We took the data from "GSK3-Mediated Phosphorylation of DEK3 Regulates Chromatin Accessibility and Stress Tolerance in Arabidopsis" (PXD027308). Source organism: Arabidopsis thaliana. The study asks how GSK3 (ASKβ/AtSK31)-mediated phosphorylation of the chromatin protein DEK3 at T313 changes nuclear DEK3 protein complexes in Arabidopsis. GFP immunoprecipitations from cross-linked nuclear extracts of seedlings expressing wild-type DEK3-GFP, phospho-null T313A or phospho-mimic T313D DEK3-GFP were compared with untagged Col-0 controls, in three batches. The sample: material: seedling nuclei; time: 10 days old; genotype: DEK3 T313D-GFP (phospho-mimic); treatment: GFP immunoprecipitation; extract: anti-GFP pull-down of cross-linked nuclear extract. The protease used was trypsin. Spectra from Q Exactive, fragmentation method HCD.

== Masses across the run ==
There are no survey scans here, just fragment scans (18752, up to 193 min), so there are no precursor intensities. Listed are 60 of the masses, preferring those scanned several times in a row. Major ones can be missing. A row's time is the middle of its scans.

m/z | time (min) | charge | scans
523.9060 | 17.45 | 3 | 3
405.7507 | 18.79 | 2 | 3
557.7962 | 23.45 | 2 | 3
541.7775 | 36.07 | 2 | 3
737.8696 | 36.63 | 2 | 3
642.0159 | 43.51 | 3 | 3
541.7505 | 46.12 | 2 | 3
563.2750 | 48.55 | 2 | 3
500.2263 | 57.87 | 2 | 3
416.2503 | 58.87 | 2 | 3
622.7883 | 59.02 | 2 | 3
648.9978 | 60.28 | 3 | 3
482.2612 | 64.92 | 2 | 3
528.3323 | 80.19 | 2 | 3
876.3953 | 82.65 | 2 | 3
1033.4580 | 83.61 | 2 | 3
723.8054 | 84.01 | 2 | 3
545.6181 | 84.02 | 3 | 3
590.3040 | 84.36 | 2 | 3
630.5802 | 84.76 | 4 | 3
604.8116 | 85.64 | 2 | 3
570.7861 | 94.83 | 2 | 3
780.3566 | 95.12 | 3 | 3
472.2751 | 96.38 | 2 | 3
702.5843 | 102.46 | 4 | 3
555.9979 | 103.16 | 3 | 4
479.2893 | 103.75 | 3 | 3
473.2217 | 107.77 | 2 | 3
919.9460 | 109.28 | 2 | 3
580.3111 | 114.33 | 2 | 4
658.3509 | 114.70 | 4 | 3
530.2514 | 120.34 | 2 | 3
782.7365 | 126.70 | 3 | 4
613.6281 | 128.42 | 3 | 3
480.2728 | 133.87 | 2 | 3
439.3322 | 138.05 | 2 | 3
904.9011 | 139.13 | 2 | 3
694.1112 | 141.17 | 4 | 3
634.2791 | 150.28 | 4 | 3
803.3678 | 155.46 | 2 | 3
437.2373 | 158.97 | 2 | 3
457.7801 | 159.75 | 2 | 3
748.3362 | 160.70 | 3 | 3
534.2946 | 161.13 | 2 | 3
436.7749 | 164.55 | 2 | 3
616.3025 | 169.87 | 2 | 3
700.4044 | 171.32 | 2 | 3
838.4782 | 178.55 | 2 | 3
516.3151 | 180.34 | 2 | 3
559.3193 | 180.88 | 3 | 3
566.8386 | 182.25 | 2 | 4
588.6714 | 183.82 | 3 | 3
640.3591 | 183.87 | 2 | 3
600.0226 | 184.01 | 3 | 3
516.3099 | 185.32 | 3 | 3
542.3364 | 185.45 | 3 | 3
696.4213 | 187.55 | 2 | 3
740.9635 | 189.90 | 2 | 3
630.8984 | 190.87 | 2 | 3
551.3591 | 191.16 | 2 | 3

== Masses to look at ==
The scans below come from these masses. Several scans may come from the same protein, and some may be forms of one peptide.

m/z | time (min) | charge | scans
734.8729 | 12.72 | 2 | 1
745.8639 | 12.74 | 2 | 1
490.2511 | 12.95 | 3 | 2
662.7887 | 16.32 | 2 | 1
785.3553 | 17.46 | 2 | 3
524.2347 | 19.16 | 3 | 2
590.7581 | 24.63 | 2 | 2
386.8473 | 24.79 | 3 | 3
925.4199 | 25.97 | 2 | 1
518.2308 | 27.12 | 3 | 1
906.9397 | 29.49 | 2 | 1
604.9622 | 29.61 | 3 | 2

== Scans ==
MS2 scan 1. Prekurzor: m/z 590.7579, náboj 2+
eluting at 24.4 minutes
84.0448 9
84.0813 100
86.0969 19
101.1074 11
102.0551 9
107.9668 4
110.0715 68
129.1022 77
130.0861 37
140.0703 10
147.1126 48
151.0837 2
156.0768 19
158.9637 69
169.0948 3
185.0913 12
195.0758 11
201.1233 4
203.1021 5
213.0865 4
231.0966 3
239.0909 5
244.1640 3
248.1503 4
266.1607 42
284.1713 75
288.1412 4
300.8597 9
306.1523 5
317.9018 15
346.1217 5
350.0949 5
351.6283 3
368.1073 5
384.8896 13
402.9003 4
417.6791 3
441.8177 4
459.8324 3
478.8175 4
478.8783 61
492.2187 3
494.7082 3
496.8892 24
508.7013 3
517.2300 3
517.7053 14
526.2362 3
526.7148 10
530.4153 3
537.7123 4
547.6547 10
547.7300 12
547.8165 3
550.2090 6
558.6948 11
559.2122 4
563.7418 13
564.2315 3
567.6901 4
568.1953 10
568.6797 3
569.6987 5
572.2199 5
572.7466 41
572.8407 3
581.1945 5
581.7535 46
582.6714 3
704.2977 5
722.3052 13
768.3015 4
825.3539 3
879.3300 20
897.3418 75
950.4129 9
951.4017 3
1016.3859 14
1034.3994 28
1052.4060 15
Ions assigned: {"147.1126": "y1 +K", "284.1713": "y2 +H", "492.2187": "y4 +AD(+21.98)", "722.3052": "y6 +TE", "950.4129": "y8 +DI", "526.2362": "y9(2+) +T", "231.0966": "b2 +ET", "346.1217": "b3 +D", "897.3418": "b8", "1034.3994": "b9 +H", "517.7053": "b9(2+)", "129.1022": "y1-18", "130.0861": "y1-17", "266.1607": "y2-18", "704.2977": "y6-18", "517.2300": "y9-18(2+)", "213.0865": "b2-18", "879.3300": "b8-18", "1016.3859": "b9-18", "508.7013": "b9-18(2+)", "102.0551": "a1", "203.1021": "a2", "581.7535": "precursor-18(2+)", "84.0448": "immonium E-18", "84.0813": "immonium K-17", "86.0969": "immonium L/I", "101.1074": "immonium K", "110.0715": "immonium H"}
Sequence: ETDITEADHK with a sodium ion in place of a proton (+21.982 Da) (unlocalised)
Confidence in the match: fairly confident

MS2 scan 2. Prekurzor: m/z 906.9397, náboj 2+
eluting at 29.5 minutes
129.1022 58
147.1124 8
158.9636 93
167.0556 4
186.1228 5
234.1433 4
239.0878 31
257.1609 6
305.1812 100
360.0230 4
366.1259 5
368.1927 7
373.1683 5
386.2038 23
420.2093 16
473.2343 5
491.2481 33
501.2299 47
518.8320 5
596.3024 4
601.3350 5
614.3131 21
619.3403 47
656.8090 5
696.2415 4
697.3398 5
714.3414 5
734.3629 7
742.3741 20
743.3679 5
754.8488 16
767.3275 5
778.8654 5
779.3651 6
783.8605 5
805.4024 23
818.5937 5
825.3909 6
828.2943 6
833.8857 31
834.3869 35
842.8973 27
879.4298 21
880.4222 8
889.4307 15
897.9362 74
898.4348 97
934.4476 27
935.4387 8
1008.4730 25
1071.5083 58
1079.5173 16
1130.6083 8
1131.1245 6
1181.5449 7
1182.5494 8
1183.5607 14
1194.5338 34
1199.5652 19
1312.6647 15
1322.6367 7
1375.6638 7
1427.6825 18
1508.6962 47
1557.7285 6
Ions assigned: {"147.1124": "y1 +K", "305.1812": "y3 +GT", "420.2093": "y4 +N(+0.98)", "491.2481": "y5 +A", "619.3403": "y6 +K", "734.3629": "y7 +D", "805.4024": "y8 +A", "934.4476": "y9 +E", "1071.5083": "y10 +H", "1199.5652": "y11 +Q", "1312.6647": "y12 +I", "1427.6825": "y13 +D", "714.3414": "y13(2+)", "778.8654": "y14(2+) +E", "257.1609": "b3 +AGK", "386.2038": "b4 +E", "501.2299": "b5 +D", "614.3131": "b6 +I", "742.3741": "b7 +Q", "879.4298": "b8 +H", "1008.4730": "b9 +E", "1079.5173": "b10 +A", "1194.5338": "b11 +D", "1322.6367": "b12 +K", "697.3398": "b13(2+) +A", "1508.6962": "b14 +N(+0.98)", "754.8488": "b14(2+)", "833.8857": "b16(2+) +GT", "129.1022": "y1-18", "473.2343": "y5-18", "601.3350": "y6-18", "1181.5449": "y11-18", "1182.5494": "y11-17", "834.3869": "y15-17(2+)", "368.1927": "b4-18", "596.3024": "b6-18", "1375.6638": "b13-18", "897.9362": "precursor-18(2+)", "898.4348": "precursor-17(2+)", "186.1228": "GK internal", "779.3651": "y14(2+)+i"}
Sequence: AGKEDIQHEADKAN(+0.98)GTK
Confidence in the match: confident

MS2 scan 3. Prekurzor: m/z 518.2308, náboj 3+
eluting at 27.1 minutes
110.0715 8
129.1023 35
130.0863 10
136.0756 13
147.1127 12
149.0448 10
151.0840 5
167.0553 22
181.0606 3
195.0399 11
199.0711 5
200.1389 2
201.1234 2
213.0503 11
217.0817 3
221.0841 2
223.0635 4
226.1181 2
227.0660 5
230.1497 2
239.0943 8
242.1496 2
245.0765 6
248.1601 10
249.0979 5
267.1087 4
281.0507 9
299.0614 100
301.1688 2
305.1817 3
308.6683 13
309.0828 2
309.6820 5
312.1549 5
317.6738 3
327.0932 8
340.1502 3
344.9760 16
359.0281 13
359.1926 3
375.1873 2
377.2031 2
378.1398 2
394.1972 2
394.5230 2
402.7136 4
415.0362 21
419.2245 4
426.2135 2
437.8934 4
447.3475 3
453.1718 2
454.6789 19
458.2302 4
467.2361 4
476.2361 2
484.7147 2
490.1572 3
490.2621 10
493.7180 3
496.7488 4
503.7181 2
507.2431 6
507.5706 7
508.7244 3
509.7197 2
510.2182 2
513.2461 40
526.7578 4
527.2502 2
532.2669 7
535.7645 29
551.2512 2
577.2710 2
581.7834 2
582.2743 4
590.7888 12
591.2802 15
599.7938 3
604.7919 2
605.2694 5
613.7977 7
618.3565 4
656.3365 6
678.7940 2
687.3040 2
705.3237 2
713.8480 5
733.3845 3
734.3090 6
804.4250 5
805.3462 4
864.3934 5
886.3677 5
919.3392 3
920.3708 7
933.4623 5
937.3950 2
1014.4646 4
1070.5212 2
Ions assigned: {"147.1127": "y1 +K", "248.1601": "y2 +T", "377.2031": "y3 +E", "317.6738": "y5(2+) +EK", "375.1873": "y6(2+) +D", "864.3934": "y7 +D", "496.7488": "y8(2+) +K", "532.2669": "y9(2+) +A", "613.7977": "y10(2+) +Y", "213.0503": "b2 +DN(-17.03)", "327.0932": "b3 +N", "490.1572": "b4 +Y", "919.3392": "b8", "129.1023": "y1-18", "130.0863": "y1-17", "230.1497": "y2-18", "359.1926": "y3-18", "308.6683": "y5-18(2+)", "604.7919": "y10-18(2+)", "195.0399": "b2-18", "309.0828": "b3-18", "136.0756": "immonium Y"}
Sequence: DN(-17.03)NYAKDDEKETK
Confidence in the match: leaning
Other contenders: DNN(-17.03)YAKDDEKETK (doubtful)

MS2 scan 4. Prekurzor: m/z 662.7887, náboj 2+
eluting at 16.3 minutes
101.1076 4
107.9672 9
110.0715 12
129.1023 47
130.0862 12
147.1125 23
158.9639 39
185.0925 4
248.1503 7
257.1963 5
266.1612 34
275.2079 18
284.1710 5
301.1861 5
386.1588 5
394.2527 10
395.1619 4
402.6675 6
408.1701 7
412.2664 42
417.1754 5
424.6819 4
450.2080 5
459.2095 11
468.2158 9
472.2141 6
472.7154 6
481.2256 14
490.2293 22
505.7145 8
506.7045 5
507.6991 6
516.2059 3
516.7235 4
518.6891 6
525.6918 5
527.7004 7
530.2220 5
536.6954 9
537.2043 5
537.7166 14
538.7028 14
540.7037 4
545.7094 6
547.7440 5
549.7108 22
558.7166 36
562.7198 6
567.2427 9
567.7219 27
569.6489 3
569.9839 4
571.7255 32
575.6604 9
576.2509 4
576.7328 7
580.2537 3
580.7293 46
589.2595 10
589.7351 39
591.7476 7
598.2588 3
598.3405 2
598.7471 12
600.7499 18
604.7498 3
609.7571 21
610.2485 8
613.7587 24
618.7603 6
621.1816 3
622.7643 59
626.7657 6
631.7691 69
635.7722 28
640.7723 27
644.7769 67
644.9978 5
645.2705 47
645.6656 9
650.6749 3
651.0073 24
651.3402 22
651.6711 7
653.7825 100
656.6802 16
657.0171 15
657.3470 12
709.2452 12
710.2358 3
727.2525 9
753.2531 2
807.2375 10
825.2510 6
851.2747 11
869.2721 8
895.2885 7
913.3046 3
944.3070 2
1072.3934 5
Against scan 1, the neutral mass is about 144.06 Da heavier. The peaks in common include that scan's y1. Shifted by that mass, divided by the ion's charge: that scan's b9(2+) to 589.7351 (b10(2+) here), y9(2+) to 598.2588 (y10(2+) here).
Ions assigned: {"147.1125": "y1 +K", "275.2079": "y2 +K", "412.2664": "y3 +H", "490.2293": "y8(2+)", "547.7440": "y9(2+) +D", "598.2588": "y10(2+) +T", "459.2095": "b4", "727.2525": "b6 +TE(+37.95)", "913.3046": "b8 +AD", "525.6918": "b9(2+) +H", "589.7351": "b10(2+) +K", "129.1023": "y1-18", "130.0862": "y1-17", "257.1963": "y2-18", "394.2527": "y3-18", "424.6819": "y7-18(2+)", "481.2256": "y8-18(2+)", "589.2595": "y10-18(2+)", "709.2452": "b6-18", "895.2885": "b8-18", "580.7293": "b10-18(2+)", "653.7825": "precursor-18(2+)", "101.1076": "immonium K", "110.0715": "immonium H"}
Sequence: ETDITEADHKK, carrying a calcium ion in place of two protons (+37.947 Da) at an undetermined site
Confidence in the match: fairly confident

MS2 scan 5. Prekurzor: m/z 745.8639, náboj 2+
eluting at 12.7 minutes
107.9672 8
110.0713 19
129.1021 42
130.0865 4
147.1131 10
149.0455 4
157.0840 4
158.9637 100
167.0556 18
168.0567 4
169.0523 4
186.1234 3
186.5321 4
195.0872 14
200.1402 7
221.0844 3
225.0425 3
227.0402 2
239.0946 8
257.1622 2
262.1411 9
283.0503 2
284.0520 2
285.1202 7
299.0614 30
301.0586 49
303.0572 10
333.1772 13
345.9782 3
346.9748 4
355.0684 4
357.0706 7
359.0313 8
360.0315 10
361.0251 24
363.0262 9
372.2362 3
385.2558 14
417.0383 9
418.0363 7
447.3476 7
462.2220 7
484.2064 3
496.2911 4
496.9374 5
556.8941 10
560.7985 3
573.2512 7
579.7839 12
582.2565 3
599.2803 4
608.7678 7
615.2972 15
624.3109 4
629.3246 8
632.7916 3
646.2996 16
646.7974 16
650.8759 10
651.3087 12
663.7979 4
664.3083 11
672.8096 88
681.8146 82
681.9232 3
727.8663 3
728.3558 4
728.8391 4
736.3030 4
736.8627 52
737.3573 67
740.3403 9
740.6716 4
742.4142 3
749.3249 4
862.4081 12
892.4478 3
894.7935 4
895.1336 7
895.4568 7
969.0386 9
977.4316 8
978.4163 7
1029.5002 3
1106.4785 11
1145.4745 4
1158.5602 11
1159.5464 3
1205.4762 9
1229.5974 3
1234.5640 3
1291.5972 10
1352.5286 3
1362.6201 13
Ions assigned: none made
Sequence: no confident match

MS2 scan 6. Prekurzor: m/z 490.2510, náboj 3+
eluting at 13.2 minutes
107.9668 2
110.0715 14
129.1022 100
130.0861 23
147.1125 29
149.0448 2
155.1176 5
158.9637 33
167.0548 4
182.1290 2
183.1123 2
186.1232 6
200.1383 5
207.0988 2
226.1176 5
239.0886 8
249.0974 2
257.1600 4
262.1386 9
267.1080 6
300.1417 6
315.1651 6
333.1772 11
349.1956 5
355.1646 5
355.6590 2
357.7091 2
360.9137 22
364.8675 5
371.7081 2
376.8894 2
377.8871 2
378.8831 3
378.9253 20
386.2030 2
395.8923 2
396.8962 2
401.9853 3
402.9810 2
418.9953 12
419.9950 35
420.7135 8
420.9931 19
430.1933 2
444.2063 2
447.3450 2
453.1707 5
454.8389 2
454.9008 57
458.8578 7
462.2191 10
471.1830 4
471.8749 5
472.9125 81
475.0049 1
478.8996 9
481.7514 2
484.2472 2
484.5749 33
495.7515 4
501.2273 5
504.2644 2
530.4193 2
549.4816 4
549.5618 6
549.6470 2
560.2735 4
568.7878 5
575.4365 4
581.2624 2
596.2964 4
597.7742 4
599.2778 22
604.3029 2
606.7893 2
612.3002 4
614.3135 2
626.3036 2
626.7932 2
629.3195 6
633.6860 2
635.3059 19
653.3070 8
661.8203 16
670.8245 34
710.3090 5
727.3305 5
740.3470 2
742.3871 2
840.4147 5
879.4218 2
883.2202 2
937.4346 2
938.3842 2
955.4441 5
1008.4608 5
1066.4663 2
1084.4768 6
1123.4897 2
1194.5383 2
Ions assigned: {"147.1125": "y1 +K", "262.1386": "y2 +D", "333.1772": "y3 +A", "462.2191": "y4 +E", "599.2778": "y5 +H", "300.1417": "y5(2+)", "727.3305": "y6 +Q", "840.4147": "y7 +I", "420.7135": "y7(2+)", "955.4441": "y8 +D", "1084.4768": "y9 +E", "606.7893": "y10(2+) +K", "635.3059": "y11(2+) +G", "670.8245": "y12(2+) +A", "200.1383": "b2 +KA", "257.1600": "b3 +G", "629.3195": "b6 +KED", "315.1651": "b6(2+)", "371.7081": "b7(2+) +I", "504.2644": "b9(2+) +QH", "568.7878": "b10(2+) +E", "604.3029": "b11(2+) +A", "661.8203": "b12(2+) +D", "129.1022": "y1-18", "130.0861": "y1-17", "444.2063": "y4-18", "581.2624": "y5-18", "710.3090": "y6-17", "355.1646": "y6-18(2+)", "355.6590": "y6-17(2+)", "937.4346": "y8-18", "1066.4663": "y9-18", "626.3036": "y11-18(2+)", "626.7932": "y11-17(2+)", "182.1290": "b2-18", "183.1123": "b2-17", "612.3002": "b6-17", "495.7515": "b9-17(2+)", "560.2735": "b10-17(2+)", "653.3070": "b12-17(2+)", "484.2472": "precursor-18(3+)", "484.5749": "precursor-17(3+)", "386.2030": "AGKE internal", "430.1933": "GKED internal", "453.1707": "HEAD internal", "110.0715": "immonium H"}
Sequence: KAGKEDIQHEADK
Confidence in the match: confident

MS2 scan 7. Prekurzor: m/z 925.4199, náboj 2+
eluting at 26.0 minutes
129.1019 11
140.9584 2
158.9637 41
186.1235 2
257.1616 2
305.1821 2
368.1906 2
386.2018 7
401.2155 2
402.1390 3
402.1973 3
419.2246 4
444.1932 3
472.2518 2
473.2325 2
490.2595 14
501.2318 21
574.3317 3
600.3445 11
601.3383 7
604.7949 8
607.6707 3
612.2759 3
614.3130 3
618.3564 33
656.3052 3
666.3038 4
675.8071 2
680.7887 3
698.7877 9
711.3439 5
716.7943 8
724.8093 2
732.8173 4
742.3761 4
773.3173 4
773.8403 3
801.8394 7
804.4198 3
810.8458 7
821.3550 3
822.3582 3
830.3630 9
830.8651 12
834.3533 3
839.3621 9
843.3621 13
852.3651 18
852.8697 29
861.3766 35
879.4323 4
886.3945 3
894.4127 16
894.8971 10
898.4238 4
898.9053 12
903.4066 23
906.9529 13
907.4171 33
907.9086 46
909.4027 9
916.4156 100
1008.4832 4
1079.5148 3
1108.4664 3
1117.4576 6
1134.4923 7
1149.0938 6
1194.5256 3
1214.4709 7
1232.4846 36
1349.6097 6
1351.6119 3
Relative to scan 2, this peptide measures about 36.96 Da heavier. Shared peaks include that scan's b4, b5, b6, b7, b8, b9, b10 and y3. Moved by the same mass, divided by the ion's charge: scan 2's b16(2+) to 852.3651, y10 to 1108.4664, y12 to 1349.6097, y13(2+) to 732.8173.
Ions assigned: {"305.1821": "y3 +GTK", "419.2246": "y4 +N", "490.2595": "y5 +A", "618.3564": "y6 +K", "1108.4664": "y10", "1349.6097": "y12 +IQ", "732.8173": "y13(2+) +D", "861.3766": "y15(2+) +KE", "257.1616": "b3 +AGK", "386.2018": "b4 +E", "501.2318": "b5 +D", "614.3130": "b6 +I", "742.3761": "b7 +Q", "879.4323": "b8 +H", "1008.4832": "b9 +E", "1079.5148": "b10 +A", "1232.4846": "b11 +D(+37.95)", "680.7887": "b12(2+) +K", "801.8394": "b15(2+) +ANG", "852.3651": "b16(2+) +T", "129.1019": "y1-18", "401.2155": "y4-18", "402.1973": "y4-17", "472.2518": "y5-18", "473.2325": "y5-17", "600.3445": "y6-18", "601.3383": "y6-17", "666.3038": "y12-18(2+)", "852.8697": "y15-17(2+)", "368.1906": "b4-18", "1214.4709": "b11-18", "843.3621": "b16-18(2+)", "916.4156": "precursor-18(2+)", "186.1235": "GK internal"}
Sequence: AGKEDIQHEADKANGTK with a calcium ion in place of two protons (+37.947 Da) (unlocalised)
Confidence in the match: fairly confident

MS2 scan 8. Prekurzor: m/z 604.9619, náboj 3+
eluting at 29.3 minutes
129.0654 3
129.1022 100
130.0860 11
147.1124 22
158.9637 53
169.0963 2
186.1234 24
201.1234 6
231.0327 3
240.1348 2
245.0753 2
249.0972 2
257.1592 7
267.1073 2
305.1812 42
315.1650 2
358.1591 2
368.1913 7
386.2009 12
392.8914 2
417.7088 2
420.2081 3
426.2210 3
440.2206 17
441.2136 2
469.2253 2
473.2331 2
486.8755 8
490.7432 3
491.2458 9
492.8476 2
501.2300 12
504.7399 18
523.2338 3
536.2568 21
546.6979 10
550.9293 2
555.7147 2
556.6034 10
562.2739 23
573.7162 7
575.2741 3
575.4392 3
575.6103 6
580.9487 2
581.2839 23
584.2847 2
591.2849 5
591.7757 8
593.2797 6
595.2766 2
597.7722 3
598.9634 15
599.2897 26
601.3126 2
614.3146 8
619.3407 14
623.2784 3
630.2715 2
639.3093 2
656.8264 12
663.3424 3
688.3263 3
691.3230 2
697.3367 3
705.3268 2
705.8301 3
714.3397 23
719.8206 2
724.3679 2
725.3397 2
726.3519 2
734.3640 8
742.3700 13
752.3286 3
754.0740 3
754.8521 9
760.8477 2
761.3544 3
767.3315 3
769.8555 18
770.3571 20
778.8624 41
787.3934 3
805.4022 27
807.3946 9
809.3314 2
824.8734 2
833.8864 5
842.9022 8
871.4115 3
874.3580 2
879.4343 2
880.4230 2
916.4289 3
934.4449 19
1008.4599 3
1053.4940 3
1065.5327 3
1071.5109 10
The same neutral mass as scan 2, at another charge and at about the same time. Shared peaks include scan 2's y5, y6, y7, y8, y9, y10, y13(2+) and y14(2+).
Ions assigned: {"147.1124": "y1 +K", "305.1812": "y3 +GT", "420.2081": "y4 +N(+0.98)", "491.2458": "y5 +A", "619.3407": "y6 +K", "734.3640": "y7 +D", "805.4022": "y8 +A", "934.4449": "y9 +E", "1071.5109": "y10 +H", "536.2568": "y10(2+)", "656.8264": "y12(2+) +IQ", "714.3397": "y13(2+) +D", "778.8624": "y14(2+) +E", "842.9022": "y15(2+) +K", "562.2739": "y15(3+)", "871.4115": "y16(2+) +G", "581.2839": "y16(3+)", "129.0654": "b2 +AG", "257.1592": "b3 +K", "386.2009": "b4 +E", "501.2300": "b5 +D", "614.3146": "b6 +I", "742.3700": "b7 +Q", "879.4343": "b8 +H", "440.2206": "b8(2+)", "504.7399": "b9(2+) +E", "597.7722": "b11(2+) +AD", "697.3367": "b13(2+) +KA", "754.8521": "b14(2+) +N(+0.98)", "833.8864": "b16(2+) +GT", "129.1022": "y1-18", "130.0860": "y1-17", "473.2331": "y5-18", "787.3934": "y8-18", "916.4289": "y9-18", "1053.4940": "y10-18", "591.2849": "y11-18(2+)", "591.7757": "y11-17(2+)", "705.3268": "y13-18(2+)", "705.8301": "y13-17(2+)", "769.8555": "y14-18(2+)", "770.3571": "y14-17(2+)", "240.1348": "b3-17", "368.1913": "b4-18", "724.3679": "b7-18", "725.3397": "b7-17", "688.3263": "b13-18(2+)", "824.8734": "b16-18(2+)", "598.9634": "precursor-18(3+)", "599.2897": "precursor-17(3+)", "186.1234": "GK internal", "245.0753": "ED internal", "249.0972": "HE-18 internal", "267.1073": "HE internal", "315.1650": "GKE internal", "358.1591": "EDI internal"}
Sequence: AGKEDIQHEADKAN(+0.98)GTK
Confidence in the match: confident

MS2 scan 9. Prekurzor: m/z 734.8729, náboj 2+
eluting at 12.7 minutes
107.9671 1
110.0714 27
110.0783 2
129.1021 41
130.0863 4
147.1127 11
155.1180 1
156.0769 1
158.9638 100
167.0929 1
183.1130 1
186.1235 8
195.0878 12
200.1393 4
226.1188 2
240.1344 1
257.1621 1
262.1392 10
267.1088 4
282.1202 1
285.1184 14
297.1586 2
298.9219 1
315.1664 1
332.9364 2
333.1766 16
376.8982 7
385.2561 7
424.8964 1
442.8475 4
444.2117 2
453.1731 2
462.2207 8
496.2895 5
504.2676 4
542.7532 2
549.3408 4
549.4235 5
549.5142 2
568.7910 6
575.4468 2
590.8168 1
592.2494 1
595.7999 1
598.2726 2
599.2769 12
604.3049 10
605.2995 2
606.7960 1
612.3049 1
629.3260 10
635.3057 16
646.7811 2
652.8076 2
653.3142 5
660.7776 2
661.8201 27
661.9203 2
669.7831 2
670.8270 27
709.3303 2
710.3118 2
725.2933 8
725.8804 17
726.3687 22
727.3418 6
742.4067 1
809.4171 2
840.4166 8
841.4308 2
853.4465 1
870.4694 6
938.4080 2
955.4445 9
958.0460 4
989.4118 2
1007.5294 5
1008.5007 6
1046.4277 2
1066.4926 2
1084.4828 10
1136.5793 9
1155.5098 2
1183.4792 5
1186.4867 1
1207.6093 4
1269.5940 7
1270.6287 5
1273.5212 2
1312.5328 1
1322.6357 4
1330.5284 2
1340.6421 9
The same neutral mass as scan 6, at another charge and at about the same time. The peaks in common include that scan's y5, y6, y7, y8, y9, y10(2+), y11(2+) and y12(2+).
Ions assigned: {"147.1127": "y1 +K", "262.1392": "y2 +D", "333.1766": "y3 +A", "462.2207": "y4 +E", "599.2769": "y5 +H", "727.3418": "y6 +Q", "840.4166": "y7 +I", "955.4445": "y8 +D", "1084.4828": "y9 +E", "542.7532": "y9(2+)", "606.7960": "y10(2+) +K", "1269.5940": "y11 +G", "635.3057": "y11(2+)", "1340.6421": "y12 +A", "670.8270": "y12(2+)", "200.1393": "b2 +KA", "257.1621": "b3 +G", "385.2561": "b4 +K", "629.3260": "b6 +ED", "315.1664": "b6(2+)", "742.4067": "b7 +I", "870.4694": "b8 +Q", "1007.5294": "b9 +H", "504.2676": "b9(2+)", "1136.5793": "b10 +E", "568.7910": "b10(2+)", "1207.6093": "b11 +A", "604.3049": "b11(2+)", "1322.6357": "b12 +D", "661.8201": "b12(2+)", "129.1021": "y1-18", "130.0863": "y1-17", "444.2117": "y4-18", "709.3303": "y6-18", "710.3118": "y6-17", "938.4080": "y8-17", "1066.4926": "y9-18", "183.1130": "b2-17", "240.1344": "b3-17", "496.2895": "b5-18", "612.3049": "b6-17", "853.4465": "b8-17", "595.7999": "b11-17(2+)", "652.8076": "b12-18(2+)", "653.3142": "b12-17(2+)", "726.3687": "precursor-17(2+)", "186.1235": "GK internal", "267.1088": "HE internal", "453.1731": "HEAD internal", "110.0714": "immonium H"}
Sequence: KAGKEDIQHEADK
Confidence in the match: confident

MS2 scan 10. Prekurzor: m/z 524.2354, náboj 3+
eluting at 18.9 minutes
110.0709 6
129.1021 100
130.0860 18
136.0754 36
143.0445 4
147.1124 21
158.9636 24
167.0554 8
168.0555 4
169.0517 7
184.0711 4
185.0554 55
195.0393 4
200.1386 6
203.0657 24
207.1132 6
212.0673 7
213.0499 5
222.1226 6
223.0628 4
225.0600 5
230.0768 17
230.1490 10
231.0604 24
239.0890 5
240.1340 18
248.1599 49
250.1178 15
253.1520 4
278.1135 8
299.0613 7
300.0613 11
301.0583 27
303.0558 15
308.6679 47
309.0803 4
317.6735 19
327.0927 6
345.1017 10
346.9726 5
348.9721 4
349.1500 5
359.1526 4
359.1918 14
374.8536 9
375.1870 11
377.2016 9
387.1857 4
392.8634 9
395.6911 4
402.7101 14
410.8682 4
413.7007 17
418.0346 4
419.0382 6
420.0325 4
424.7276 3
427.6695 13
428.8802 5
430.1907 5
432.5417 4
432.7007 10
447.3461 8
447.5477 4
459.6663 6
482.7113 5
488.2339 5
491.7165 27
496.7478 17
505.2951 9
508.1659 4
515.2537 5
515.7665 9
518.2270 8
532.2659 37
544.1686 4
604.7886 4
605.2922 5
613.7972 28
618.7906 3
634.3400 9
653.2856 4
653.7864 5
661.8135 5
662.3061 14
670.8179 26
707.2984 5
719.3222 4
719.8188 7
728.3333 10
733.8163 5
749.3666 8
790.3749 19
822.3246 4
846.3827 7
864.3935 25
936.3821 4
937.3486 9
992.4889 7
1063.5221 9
Ions assigned: {"147.1124": "y1 +K", "248.1599": "y2 +T", "377.2016": "y3 +E", "505.2951": "y4 +K", "253.1520": "y4(2+)", "634.3400": "y5 +E", "317.6735": "y5(2+)", "749.3666": "y6 +D", "375.1870": "y6(2+)", "864.3935": "y7 +D", "432.7007": "y7(2+)", "992.4889": "y8 +K", "496.7478": "y8(2+)", "1063.5221": "y9 +A", "532.2659": "y9(2+)", "613.7972": "y10(2+) +Y", "670.8179": "y11(2+) +N", "447.5477": "y11(3+)", "728.3333": "y12(2+) +N(+0.98)", "231.0604": "b2 +DN(+0.98)", "345.1017": "b3 +N", "508.1659": "b4 +Y", "707.2984": "b6 +AK", "822.3246": "b7 +D", "937.3486": "b8 +D", "129.1021": "y1-18", "130.0860": "y1-17", "230.1490": "y2-18", "359.1918": "y3-18", "308.6679": "y5-18(2+)", "846.3827": "y7-18", "488.2339": "y8-17(2+)", "604.7886": "y10-18(2+)", "661.8135": "y11-18(2+)", "662.3061": "y11-17(2+)", "719.3222": "y12-18(2+)", "719.8188": "y12-17(2+)", "213.0499": "b2-18", "327.0927": "b3-18", "203.0657": "a2", "518.2270": "precursor-18(3+)", "200.1386": "AK internal", "230.0768": "N(+0.98)N internal", "250.1178": "NY-28 internal", "278.1135": "NY internal", "349.1500": "NYA internal", "359.1526": "KDD internal", "387.1857": "EKE internal", "430.1907": "AKDD internal", "136.0754": "immonium Y", "605.2922": "y10-18(2+)+i"}
Sequence: DN(+0.98)NYAKDDEKETK
Confidence in the match: fairly confident
Other contenders: DNN(+0.98)YAKDDEKETK (doubtful)

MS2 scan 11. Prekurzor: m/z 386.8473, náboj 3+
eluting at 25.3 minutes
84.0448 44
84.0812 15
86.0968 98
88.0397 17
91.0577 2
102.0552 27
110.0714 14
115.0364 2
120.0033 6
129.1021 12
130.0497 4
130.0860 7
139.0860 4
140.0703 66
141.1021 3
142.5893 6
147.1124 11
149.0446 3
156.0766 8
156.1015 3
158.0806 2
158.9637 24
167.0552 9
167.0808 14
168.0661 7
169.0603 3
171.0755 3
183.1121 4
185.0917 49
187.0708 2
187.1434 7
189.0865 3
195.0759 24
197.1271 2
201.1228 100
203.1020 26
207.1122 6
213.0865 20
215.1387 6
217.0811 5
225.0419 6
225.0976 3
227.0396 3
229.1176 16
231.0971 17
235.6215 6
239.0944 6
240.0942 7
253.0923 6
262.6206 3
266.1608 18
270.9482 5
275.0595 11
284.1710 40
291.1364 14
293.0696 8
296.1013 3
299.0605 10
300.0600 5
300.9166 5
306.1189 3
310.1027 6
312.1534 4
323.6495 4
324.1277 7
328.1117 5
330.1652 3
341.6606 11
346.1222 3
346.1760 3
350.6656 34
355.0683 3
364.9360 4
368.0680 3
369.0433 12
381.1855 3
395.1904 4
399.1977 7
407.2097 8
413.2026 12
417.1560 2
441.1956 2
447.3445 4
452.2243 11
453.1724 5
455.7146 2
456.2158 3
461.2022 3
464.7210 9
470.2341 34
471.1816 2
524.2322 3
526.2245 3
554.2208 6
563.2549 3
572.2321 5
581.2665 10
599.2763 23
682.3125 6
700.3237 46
Compared with scan 1, this peptide measures about 21.98 Da lighter. Shared peaks include that scan's b2, b3, y1 and y2. Shifted by that mass: scan 1's y4 to 470.2341, y6 to 700.3237.
Ions assigned: {"147.1124": "y1 +K", "284.1710": "y2 +H", "142.5893": "y2(2+)", "399.1977": "y3 +D", "470.2341": "y4 +A", "235.6215": "y4(2+)", "599.2763": "y5 +E", "700.3237": "y6 +T", "350.6656": "y6(2+)", "407.2097": "y7(2+) +I", "464.7210": "y8(2+) +D", "231.0971": "b2 +ET", "346.1222": "b3 +D", "129.1021": "y1-18", "130.0860": "y1-17", "266.1608": "y2-18", "381.1855": "y3-18", "452.2243": "y4-18", "581.2665": "y5-18", "291.1364": "y5-18(2+)", "682.3125": "y6-18", "341.6606": "y6-18(2+)", "455.7146": "y8-18(2+)", "213.0865": "b2-18", "328.1117": "b3-18", "441.1956": "b4-18", "102.0552": "a1", "203.1020": "a2", "187.0708": "AD internal", "187.1434": "IT-28 internal", "189.0865": "TD-28 internal", "197.1271": "IT-18 internal", "201.1228": "DI-28 internal", "215.1387": "IT internal", "217.0811": "TD internal", "225.0976": "DH-28 internal", "229.1176": "DI internal", "253.0923": "DH internal", "312.1534": "TDI-18 internal", "324.1277": "ADH internal", "330.1652": "TDI internal", "453.1724": "EADH internal", "84.0448": "immonium E-18", "84.0812": "immonium K-17", "86.0968": "immonium L/I", "88.0397": "immonium D", "110.0714": "immonium H"}
Sequence: ETDITEADHK
Confidence in the match: confident

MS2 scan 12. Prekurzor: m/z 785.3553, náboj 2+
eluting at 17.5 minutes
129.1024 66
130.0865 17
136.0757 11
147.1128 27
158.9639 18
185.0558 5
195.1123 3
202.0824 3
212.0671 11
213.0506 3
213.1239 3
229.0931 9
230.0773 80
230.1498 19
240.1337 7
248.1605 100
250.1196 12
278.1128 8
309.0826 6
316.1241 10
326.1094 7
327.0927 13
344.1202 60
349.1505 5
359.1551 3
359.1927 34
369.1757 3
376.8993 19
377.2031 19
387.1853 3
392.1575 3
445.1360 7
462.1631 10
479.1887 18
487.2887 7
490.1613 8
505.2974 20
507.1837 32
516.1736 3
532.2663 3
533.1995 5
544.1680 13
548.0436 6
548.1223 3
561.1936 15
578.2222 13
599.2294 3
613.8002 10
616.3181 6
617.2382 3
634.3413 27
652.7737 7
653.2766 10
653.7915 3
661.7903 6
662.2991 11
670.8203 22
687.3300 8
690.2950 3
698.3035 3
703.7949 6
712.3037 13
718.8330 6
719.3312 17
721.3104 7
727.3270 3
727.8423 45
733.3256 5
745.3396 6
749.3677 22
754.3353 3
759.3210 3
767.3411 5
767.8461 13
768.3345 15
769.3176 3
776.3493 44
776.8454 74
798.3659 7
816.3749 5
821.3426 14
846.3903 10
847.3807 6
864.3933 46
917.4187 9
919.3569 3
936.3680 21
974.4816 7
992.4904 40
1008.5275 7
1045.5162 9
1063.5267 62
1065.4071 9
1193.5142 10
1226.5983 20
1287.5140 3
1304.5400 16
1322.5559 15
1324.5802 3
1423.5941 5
Relative to scan 10, this peptide measures about 0.99 Da lighter. The peaks in common include that scan's y5, y6, y7, y8, y9, y9(2+), y10(2+) and y11(2+). Shifted by that mass: that scan's b2 to 230.0773, b3 to 344.1202, b4 to 507.1837, b7 to 821.3426, b8 to 936.3680.
Ions assigned: {"147.1128": "y1 +K", "248.1605": "y2 +T", "377.2031": "y3 +E", "505.2974": "y4 +K", "634.3413": "y5 +E", "749.3677": "y6 +D", "864.3933": "y7 +D", "992.4904": "y8 +K", "1063.5267": "y9 +A", "532.2663": "y9(2+)", "1226.5983": "y10 +Y", "613.8002": "y10(2+)", "670.8203": "y11(2+) +N", "727.8423": "y12(2+) +N", "230.0773": "b2 +DN", "344.1202": "b3 +N", "507.1837": "b4 +Y", "578.2222": "b5 +A", "821.3426": "b7 +KD", "936.3680": "b8 +D", "1065.4071": "b9 +E", "1193.5142": "b10 +K", "1322.5559": "b11 +E", "1423.5941": "b12 +T", "712.3037": "b12(2+)", "129.1024": "y1-18", "130.0865": "y1-17", "230.1498": "y2-18", "359.1927": "y3-18", "487.2887": "y4-18", "846.3903": "y7-18", "974.4816": "y8-18", "1045.5162": "y9-18", "718.8330": "y12-18(2+)", "719.3312": "y12-17(2+)", "212.0671": "b2-18", "213.0506": "b2-17", "326.1094": "b3-18", "327.0927": "b3-17", "490.1613": "b4-17", "561.1936": "b5-17", "1304.5400": "b11-18", "652.7737": "b11-18(2+)", "703.7949": "b12-17(2+)", "202.0824": "a2", "316.1241": "a3", "479.1887": "a4", "776.3493": "precursor-18(2+)", "776.8454": "precursor-17(2+)", "229.0931": "NN internal", "250.1196": "NY-28 internal", "278.1128": "NY internal", "349.1505": "NYA internal", "359.1551": "KDD internal", "369.1757": "EKE-18 internal", "387.1853": "EKE internal", "392.1575": "NNY internal", "136.0757": "immonium Y", "653.2766": "b11-18(2+)+i"}
Sequence: DNNYAKDDEKETK
Confidence in the match: confident

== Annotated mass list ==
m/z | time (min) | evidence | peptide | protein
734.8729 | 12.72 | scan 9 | KAGKEDIQHEADK | DEK3
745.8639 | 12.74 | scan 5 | unknown | -
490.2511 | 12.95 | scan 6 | KAGKEDIQHEADK | DEK3
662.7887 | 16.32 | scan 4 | ETDITEADHKK, carrying a calcium ion in place of two protons (+37.947 Da) at an undetermined site | DEK3
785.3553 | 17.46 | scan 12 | DNNYAKDDEKETK | DEK3
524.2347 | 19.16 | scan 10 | DN(+0.98)NYAKDDEKETK (site uncertain) | DEK3
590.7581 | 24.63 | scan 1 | ETDITEADHK plus a sodium ion in place of a proton (+21.982 Da), site not determined | DEK3
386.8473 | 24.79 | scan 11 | ETDITEADHK | DEK3
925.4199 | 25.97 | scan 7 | AGKEDIQHEADKANGTK and a calcium ion in place of two protons (+37.947 Da), position not fixed by the fragments | DEK3
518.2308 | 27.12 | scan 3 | DN(-17.03)NYAKDDEKETK (uncertain) | DEK3, if the peptide is right
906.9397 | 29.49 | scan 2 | AGKEDIQHEADKAN(+0.98)GTK | DEK3
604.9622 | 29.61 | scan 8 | AGKEDIQHEADKAN(+0.98)GTK | DEK3

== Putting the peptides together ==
- Scans 1, 2, 4, 6, 7, 8, 9, 10, 11 and 12: 5 peptides of DEK domain-containing chromatin-associated protein 3 (DEK3, Q9SUA1). These scans cover residues 134-174 of its 763 residues. Scan 3 may belong here too.